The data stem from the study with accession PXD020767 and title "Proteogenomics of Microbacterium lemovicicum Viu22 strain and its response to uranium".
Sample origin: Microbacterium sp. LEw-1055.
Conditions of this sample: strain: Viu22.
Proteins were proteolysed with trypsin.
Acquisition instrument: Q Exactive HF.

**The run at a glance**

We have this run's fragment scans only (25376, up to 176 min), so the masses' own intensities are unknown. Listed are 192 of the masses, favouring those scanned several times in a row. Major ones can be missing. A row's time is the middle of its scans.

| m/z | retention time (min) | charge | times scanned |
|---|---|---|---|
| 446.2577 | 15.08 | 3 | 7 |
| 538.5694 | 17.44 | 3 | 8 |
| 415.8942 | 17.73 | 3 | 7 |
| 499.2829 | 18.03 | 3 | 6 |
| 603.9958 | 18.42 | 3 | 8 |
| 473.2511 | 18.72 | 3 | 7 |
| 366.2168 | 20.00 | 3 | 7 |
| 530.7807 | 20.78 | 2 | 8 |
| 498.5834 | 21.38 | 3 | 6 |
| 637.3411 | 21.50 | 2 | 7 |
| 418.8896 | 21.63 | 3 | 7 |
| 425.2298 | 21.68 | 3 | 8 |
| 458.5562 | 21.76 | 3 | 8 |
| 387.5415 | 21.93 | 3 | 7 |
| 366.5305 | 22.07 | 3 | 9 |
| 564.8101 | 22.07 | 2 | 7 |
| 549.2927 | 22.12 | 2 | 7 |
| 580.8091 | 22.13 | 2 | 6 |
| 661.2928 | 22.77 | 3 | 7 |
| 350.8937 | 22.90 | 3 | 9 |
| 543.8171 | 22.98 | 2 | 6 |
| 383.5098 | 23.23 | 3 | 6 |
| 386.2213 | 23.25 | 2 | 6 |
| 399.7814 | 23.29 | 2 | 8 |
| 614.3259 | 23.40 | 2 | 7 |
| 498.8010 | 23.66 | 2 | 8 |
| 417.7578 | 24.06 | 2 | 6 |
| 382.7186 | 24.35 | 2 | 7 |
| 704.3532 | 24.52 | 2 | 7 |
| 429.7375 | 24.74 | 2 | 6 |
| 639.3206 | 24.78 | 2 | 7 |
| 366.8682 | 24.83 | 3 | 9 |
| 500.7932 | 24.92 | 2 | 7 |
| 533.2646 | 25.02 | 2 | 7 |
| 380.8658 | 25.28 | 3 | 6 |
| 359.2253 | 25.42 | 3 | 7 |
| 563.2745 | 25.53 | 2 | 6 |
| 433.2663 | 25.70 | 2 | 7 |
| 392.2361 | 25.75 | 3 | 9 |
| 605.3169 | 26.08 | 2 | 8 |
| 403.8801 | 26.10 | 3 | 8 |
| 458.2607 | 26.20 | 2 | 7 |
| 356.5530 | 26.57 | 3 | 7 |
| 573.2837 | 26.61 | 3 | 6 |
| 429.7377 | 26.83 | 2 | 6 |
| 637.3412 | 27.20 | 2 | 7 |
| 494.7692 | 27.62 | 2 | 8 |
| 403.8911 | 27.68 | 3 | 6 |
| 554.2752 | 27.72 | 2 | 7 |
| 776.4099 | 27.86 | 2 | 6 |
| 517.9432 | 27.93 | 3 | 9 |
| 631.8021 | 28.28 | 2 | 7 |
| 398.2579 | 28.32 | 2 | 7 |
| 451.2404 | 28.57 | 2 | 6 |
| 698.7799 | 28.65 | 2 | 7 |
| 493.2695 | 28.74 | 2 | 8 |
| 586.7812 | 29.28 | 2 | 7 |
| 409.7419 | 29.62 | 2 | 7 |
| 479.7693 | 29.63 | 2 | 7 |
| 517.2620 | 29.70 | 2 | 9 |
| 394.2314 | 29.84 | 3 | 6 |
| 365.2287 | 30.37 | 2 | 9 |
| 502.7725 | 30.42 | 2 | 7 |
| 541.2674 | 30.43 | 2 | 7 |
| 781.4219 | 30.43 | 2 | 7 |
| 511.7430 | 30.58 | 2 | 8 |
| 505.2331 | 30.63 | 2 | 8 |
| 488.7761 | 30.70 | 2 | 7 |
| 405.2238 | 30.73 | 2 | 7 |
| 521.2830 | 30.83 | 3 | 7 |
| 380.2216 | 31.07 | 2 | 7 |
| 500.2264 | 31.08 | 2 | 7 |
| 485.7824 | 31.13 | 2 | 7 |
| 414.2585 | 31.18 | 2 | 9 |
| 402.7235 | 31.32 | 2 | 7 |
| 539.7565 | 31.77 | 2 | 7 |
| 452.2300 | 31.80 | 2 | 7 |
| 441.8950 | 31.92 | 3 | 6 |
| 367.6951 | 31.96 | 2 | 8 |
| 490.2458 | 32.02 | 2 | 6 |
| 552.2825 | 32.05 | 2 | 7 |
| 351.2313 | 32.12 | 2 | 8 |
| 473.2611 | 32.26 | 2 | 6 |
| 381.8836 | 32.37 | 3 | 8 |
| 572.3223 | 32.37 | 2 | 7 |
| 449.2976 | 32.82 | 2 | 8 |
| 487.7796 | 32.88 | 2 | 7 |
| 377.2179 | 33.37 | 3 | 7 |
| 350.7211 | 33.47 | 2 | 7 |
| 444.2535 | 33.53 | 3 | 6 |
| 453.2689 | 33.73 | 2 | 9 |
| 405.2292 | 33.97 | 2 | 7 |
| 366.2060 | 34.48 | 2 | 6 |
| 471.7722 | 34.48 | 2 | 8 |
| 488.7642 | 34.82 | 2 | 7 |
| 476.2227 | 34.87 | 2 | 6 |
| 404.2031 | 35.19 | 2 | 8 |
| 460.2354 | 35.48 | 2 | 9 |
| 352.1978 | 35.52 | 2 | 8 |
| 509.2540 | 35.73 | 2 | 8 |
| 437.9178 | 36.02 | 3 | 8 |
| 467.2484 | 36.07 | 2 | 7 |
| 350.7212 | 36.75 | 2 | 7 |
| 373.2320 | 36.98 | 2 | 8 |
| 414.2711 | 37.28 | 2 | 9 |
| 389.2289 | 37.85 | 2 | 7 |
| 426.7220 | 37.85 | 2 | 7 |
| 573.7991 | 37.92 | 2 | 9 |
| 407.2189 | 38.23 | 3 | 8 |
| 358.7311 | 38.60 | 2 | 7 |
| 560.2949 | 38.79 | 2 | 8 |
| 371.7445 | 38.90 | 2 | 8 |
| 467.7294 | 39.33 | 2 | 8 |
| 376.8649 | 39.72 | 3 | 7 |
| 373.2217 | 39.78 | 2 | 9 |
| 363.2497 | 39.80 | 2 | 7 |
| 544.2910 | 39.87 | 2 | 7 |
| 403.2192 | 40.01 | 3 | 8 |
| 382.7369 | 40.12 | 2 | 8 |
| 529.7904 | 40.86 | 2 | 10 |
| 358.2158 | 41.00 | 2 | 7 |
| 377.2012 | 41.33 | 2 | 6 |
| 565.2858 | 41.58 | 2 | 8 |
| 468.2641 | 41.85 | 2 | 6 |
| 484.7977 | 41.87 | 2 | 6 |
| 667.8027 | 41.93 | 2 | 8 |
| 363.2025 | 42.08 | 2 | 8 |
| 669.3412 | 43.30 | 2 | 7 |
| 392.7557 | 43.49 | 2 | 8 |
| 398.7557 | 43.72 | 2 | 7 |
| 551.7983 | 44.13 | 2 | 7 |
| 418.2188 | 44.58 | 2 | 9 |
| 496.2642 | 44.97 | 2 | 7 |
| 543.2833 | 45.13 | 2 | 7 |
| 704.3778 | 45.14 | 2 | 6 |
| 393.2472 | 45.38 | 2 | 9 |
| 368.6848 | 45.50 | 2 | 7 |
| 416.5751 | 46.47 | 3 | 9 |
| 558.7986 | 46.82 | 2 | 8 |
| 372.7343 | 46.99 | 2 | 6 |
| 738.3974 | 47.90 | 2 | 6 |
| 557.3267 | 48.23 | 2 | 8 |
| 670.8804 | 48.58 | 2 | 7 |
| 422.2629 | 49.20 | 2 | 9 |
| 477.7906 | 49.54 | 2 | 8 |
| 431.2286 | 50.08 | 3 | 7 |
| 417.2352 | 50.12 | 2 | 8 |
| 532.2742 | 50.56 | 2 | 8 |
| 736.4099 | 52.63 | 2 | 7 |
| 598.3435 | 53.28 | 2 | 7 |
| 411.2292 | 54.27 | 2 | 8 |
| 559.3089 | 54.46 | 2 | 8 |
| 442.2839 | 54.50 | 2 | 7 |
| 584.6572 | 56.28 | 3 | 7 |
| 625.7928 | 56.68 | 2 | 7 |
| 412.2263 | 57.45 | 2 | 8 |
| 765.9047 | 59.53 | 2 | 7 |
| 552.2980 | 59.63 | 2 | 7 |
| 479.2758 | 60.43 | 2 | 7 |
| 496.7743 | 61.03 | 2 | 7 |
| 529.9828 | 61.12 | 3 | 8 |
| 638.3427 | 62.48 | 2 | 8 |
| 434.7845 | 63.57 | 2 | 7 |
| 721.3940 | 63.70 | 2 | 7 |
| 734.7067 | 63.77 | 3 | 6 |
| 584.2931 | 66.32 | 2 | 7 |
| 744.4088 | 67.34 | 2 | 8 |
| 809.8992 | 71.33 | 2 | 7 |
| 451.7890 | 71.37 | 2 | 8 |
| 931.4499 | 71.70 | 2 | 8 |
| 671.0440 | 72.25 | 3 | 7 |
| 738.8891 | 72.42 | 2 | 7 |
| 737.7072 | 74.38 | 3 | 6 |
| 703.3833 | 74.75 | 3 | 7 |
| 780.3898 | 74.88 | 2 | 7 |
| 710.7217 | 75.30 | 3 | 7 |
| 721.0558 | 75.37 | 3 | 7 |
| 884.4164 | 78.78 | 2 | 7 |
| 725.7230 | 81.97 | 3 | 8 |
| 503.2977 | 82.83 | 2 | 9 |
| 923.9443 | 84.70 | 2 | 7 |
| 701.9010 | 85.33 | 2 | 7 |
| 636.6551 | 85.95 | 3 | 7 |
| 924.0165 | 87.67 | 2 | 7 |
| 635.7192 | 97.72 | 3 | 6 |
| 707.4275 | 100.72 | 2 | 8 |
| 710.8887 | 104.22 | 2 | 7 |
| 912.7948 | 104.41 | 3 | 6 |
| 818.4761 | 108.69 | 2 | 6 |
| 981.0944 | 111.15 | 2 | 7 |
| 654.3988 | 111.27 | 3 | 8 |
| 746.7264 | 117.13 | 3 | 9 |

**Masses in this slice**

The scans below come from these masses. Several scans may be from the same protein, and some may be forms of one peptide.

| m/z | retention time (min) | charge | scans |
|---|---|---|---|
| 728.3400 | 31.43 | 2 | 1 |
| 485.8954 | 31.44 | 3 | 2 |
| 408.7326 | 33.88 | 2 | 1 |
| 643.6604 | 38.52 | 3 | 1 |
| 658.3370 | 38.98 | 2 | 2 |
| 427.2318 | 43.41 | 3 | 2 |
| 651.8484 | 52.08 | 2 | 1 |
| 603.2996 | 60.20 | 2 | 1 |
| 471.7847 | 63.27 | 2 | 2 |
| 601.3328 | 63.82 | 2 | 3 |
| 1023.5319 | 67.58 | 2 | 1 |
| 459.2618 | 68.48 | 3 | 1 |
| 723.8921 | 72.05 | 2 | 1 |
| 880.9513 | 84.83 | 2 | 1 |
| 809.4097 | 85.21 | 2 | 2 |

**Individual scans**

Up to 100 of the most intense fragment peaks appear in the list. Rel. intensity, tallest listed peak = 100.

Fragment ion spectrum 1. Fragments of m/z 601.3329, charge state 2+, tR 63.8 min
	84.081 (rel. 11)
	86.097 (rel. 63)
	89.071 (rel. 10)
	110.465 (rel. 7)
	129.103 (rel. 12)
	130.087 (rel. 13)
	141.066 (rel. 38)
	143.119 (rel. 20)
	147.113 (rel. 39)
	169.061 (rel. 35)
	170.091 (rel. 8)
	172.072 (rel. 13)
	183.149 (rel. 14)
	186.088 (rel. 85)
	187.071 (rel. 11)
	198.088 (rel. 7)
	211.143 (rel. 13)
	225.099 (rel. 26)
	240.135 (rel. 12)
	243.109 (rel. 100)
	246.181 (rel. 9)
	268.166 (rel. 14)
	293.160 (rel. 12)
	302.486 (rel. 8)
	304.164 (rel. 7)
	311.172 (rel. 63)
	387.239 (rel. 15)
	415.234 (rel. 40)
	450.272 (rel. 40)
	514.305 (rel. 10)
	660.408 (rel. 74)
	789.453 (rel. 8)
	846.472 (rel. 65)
Assignments:
84.081  immonium K-NH3
86.097  immonium L/I
129.103  y1-H2O
130.087  y1-NH3
147.113  y1
169.061  b2-NH3
172.072  internal NG
183.149  internal PI-CO
186.088  b2
187.071  internal GE
211.143  internal PI
225.099  b3-H2O
243.109  b3
246.181  y2
268.166  internal PIG
304.164  internal GFV
415.234  internal PIGF
450.272  y4
514.305  internal PIGFV
660.408  y6
789.453  y7
846.472  y8
Possible identities:
#1 ANGLGEPIGFVK, 0.99

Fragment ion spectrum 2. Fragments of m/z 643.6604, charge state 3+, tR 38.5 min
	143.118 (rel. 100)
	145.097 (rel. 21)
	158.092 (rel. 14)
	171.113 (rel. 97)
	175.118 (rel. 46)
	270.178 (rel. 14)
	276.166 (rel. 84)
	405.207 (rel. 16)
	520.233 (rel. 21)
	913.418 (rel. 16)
Assignments:
143.118  a2
158.092  y1-NH3
171.113  b2
175.118  y1
270.178  b3
276.166  y2
405.207  y3
520.233  y4
Possible identities:
#1 AVVAATATGAPDRIDDETR, 0.90

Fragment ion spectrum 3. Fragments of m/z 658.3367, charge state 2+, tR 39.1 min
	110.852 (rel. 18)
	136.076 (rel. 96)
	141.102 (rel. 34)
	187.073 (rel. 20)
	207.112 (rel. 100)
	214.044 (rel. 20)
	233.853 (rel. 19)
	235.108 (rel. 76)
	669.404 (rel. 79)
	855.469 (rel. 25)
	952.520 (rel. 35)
Assignments:
136.076  immonium Y
187.073  internal AD
207.112  a2
235.108  b2
669.404  y6
855.469  y8
952.520  y9
Possible identities:
#1 YAEPADGPIVQR, 0.90

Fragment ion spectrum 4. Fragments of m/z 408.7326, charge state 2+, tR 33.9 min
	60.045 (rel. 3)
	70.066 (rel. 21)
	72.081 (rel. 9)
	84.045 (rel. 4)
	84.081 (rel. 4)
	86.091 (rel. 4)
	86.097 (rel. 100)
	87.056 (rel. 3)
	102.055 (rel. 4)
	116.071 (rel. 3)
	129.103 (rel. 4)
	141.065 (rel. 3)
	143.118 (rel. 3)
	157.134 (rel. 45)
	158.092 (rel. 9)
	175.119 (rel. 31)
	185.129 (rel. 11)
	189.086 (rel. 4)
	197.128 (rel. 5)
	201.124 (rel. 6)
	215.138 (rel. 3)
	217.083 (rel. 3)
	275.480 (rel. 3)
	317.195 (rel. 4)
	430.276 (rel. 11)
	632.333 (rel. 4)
Assignments:
60.045  immonium S
86.097  immonium L/I
157.134  a2
158.092  y1-NH3
175.119  y1
185.129  b2
201.124  internal LS
317.195  y3
430.276  y4
632.333  y6
Possible identities:
#1 ALSDLAAR, 0.95

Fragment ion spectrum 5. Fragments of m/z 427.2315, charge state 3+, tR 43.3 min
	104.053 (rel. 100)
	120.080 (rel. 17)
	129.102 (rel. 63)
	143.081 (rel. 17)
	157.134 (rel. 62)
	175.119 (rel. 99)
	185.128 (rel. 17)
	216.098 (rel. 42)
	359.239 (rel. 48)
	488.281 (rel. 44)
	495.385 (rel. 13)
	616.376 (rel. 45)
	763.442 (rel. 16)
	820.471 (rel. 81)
Assignments:
104.053  immonium M
120.080  immonium F
157.134  a2
175.119  y1
185.128  b2
216.098  internal AGS
359.239  y3
488.281  y4
616.376  y5
763.442  y6
820.471  y7
Possible identities:
#1 IAGSMGFKEALR, 0.99

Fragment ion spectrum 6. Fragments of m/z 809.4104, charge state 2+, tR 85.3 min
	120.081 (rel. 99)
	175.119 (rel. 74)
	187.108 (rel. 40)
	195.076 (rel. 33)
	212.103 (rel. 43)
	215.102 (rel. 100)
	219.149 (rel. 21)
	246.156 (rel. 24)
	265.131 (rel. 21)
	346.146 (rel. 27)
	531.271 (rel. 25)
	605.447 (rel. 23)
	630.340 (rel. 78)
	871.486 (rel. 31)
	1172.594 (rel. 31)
Assignments:
175.119  y1
187.108  a2
215.102  b2
246.156  y2
346.146  b3
630.340  y6
871.486  y8
1172.594  y11
Possible identities:
#1 DVMVTAEQLPGVMAR picked at isotope +1, 0.99

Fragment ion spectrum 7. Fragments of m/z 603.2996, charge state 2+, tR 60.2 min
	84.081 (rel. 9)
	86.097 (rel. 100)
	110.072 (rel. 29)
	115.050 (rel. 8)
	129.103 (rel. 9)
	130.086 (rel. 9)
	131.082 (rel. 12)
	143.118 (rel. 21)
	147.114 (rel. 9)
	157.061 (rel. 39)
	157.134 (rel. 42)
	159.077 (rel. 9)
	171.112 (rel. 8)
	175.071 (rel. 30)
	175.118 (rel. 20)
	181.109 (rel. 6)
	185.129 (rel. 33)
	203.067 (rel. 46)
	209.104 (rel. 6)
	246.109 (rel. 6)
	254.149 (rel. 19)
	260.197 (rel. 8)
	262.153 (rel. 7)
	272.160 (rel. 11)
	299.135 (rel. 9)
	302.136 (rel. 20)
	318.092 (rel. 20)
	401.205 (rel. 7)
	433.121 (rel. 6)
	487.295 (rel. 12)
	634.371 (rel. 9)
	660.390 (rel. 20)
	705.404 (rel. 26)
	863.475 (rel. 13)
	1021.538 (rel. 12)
Assignments:
84.081  immonium K-NH3
86.097  immonium L/I
129.103  y1-H2O
130.086  y1-NH3
147.114  y1
175.071  a2
203.067  b2
260.197  y2
302.136  internal TEA
318.092  b3
401.205  internal TEAV
433.121  b4
660.390  y6
Possible identities:
#1 SDDDITEAVLK, 0.99
Probable second peptide in the scan: LASASAAFAGIAR [z=2] - y1 175.118, b2 185.129, b3 272.160, y6 634.371, y7 705.404, y9 863.475, y11 1021.538

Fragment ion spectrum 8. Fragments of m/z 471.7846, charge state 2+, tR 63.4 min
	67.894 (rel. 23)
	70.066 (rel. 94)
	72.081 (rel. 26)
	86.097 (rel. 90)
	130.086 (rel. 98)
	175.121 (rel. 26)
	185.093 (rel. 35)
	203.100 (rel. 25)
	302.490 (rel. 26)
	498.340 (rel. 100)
Assignments:
70.066  immonium P
86.097  immonium L/I
175.121  y1
185.093  b2-H2O
203.100  b2
498.340  y4
Possible identities:
#1 TTELPLLR, 0.90

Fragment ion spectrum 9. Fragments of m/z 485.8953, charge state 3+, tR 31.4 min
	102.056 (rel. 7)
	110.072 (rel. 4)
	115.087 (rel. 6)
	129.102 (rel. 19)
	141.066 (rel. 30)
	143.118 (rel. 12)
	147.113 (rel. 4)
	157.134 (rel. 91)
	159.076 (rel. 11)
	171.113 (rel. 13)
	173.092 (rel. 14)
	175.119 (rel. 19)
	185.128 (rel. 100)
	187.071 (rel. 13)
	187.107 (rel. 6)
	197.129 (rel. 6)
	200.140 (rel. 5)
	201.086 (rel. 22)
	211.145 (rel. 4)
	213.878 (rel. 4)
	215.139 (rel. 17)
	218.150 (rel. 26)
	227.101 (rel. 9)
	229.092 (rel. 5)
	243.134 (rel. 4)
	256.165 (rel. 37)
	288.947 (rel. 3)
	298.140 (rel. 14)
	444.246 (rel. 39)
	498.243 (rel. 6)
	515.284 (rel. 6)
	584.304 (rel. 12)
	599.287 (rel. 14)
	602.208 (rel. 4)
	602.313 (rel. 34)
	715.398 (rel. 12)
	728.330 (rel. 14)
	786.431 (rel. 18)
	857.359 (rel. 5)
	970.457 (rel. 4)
Assignments:
102.056  immonium E
110.072  immonium H
159.076  a2
175.119  y1
187.071  b2
498.243  y4
599.287  y5
728.330  y6
970.457  y8
Possible identities:
#1 ADVAELEETGHER, 0.90
Probable second peptide in the scan: LAAIGTPEAK [z=2] - y1 147.113, b2 185.128, y2 218.150, b3 256.165, y4 444.246, y6 602.313, y7 715.398, y8 786.431

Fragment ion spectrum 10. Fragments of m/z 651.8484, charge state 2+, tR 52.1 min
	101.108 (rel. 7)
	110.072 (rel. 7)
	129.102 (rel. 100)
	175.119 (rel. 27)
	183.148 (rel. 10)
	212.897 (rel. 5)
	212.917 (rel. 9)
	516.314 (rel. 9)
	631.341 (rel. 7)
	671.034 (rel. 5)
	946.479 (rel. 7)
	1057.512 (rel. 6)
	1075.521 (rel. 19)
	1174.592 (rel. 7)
Assignments:
101.108  a1
175.119  y1
516.314  y4
631.341  y5
946.479  y8
1057.512  y9-H2O
1075.521  y9
1174.592  y10
Possible identities:
#1 KVESLDDLVER, 0.99

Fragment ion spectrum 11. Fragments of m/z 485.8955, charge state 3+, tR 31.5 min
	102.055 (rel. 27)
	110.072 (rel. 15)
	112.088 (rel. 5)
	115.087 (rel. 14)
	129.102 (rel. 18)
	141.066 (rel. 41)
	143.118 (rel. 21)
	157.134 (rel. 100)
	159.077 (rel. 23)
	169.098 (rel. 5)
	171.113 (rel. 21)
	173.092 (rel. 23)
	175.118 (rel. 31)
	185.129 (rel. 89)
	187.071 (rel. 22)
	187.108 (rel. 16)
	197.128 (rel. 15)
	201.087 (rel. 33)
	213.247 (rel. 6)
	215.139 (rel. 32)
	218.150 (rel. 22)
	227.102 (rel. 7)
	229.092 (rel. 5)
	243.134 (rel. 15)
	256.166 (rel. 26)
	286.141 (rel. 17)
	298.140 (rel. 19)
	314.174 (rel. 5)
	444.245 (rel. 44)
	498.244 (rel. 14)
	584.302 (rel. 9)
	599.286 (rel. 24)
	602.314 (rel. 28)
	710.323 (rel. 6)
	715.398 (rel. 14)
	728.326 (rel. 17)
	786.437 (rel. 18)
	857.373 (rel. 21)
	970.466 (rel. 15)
The same precursor as scan 9 and at about the same time. Shared peaks include scan 9's b2, y1, y4, y5, y6 and y8.
Assignments:
102.055  immonium E
110.072  immonium H
112.088  immonium R-NH3
159.077  a2
175.118  y1
187.071  b2
286.141  b3
498.244  y4
599.286  y5
710.323  b7-H2O
728.326  y6
857.373  b8
970.466  y8
Possible identities:
#1 ADVAELEETGHER, 0.99
Probable second peptide in the scan: LAAIGTPEAK [z=2] - b2 185.129, y2 218.150, b3 256.166, y4 444.245, y6 602.314, y7 715.398, y8 786.437

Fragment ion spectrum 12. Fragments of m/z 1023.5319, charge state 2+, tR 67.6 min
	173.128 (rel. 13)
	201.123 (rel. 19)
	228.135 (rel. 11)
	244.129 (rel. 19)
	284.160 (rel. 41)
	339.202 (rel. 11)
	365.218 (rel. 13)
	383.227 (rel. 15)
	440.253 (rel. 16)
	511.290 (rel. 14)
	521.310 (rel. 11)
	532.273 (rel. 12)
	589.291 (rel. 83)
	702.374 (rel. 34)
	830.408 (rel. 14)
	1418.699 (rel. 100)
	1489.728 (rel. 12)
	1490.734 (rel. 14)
Assignments:
173.128  internal SL-CO
201.123  internal SL
244.129  b3
339.202  b4-H2O
440.253  b5-H2O
532.273  y6
589.291  y7
702.374  y8
1418.699  y15
1489.728  y16
1490.734  y16 isotope
Possible identities:
#1 GVSLTVAPGTTTC[+57.0215]VIGPSGSGK, 0.90

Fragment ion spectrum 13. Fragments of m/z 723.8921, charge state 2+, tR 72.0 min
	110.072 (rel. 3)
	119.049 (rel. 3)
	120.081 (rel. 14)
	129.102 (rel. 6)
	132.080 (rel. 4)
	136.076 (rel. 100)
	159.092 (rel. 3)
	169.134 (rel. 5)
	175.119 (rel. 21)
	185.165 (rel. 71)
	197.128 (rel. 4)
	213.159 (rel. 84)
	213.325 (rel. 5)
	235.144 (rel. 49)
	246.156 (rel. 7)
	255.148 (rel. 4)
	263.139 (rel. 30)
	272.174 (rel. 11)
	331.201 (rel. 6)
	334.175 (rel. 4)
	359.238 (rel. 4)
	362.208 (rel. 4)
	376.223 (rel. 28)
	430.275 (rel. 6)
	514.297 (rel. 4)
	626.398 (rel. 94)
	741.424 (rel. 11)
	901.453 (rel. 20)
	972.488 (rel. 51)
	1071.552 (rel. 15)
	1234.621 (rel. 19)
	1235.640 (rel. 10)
Assignments:
136.076  immonium Y
169.134  internal PV-CO
175.119  y1
185.165  a2
197.128  internal PV
213.159  b2
235.144  internal VY-CO
246.156  y2
263.139  internal VY
334.175  internal YVA
359.238  y3
362.208  y7-H2O++
376.223  b3
430.275  y4
626.398  y6
741.424  y7
901.453  y8
972.488  y9
1071.552  y10
1234.621  y11
Possible identities:
#1 IVYVAC[+57.0215]DPVALAR, 0.99

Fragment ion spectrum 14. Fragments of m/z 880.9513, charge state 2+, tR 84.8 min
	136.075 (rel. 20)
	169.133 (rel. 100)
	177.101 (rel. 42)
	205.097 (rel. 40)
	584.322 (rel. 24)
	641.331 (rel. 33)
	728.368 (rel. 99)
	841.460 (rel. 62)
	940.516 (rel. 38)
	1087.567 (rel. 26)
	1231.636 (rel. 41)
Assignments:
177.101  a2
205.097  b2
584.322  y6
641.331  y7
728.368  y8
841.460  y9
940.516  y10
1231.636  y13
Possible identities:
#1 GFEPVGSFVISGPPASGR, 0.90

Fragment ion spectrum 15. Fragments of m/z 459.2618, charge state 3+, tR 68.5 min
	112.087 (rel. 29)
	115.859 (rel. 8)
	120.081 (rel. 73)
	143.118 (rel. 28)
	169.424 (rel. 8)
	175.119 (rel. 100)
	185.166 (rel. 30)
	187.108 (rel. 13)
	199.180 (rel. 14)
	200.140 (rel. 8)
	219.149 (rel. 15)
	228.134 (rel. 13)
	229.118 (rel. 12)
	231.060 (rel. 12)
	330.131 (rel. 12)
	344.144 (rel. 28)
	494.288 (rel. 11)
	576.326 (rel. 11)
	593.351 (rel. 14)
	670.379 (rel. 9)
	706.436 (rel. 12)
Assignments:
112.087  immonium R-NH3
175.119  y1
200.140  a3
228.134  b3
330.131  internal DDV
344.144  internal IDD
494.288  y3
576.326  y4-NH3
593.351  y4
706.436  y5
Possible identities:
#1 GGIIDDVIVYRR, 0.90

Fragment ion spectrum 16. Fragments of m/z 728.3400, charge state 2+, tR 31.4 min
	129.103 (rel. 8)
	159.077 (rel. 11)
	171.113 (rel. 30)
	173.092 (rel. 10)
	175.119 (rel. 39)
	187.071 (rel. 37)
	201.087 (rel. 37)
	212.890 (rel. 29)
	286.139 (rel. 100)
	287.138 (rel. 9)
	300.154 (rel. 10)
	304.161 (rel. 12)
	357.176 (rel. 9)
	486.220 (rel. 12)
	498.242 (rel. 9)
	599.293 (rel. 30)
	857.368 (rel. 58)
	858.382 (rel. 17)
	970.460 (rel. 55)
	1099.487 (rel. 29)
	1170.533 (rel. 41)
Same neutral mass as scan 11, at another charge and at about the same time. The peaks in common include scan 11's b2, b3, y1, y4 and y8.
Assignments:
159.077  a2
171.113  internal VA
173.092  internal AE-CO
175.119  y1
187.071  b2
201.087  internal AE
286.139  b3
287.138  y2-NH3
300.154  internal VAE
304.161  y2
357.176  b4
486.220  b5
498.242  y4
857.368  y7
970.460  y8
1099.487  y9
1170.533  y10
Possible identities:
#1 ADVAELEETGHER, 0.99

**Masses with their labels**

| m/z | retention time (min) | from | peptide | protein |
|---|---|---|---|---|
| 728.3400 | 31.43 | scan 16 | ADVAELEETGHER | - |
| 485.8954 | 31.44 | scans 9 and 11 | ADVAELEETGHER | - |
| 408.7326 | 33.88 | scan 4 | ALSDLAAR | - |
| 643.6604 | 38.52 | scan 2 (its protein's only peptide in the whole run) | AVVAATATGAPDRIDDETR | Short-chain dehydrogenase (A0A2T7WEI3) (rests on one peptide) |
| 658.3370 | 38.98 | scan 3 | YAEPADGPIVQR | - |
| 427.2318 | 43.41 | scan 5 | IAGSMGFKEALR | - |
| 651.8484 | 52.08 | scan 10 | KVESLDDLVER | - |
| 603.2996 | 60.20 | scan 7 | SDDDITEAVLK | - |
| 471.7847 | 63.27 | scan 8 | TTELPLLR | - |
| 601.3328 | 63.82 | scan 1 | ANGLGEPIGFVK | - |
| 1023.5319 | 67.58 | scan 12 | GVSLTVAPGTTTC[+57.0215]VIGPSGSGK | - |
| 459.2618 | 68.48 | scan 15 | GGIIDDVIVYRR | - |
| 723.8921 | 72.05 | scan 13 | IVYVAC[+57.0215]DPVALAR | - |
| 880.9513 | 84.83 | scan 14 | GFEPVGSFVISGPPASGR | - |
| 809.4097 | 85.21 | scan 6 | DVMVTAEQLPGVMAR picked at isotope +1 | - |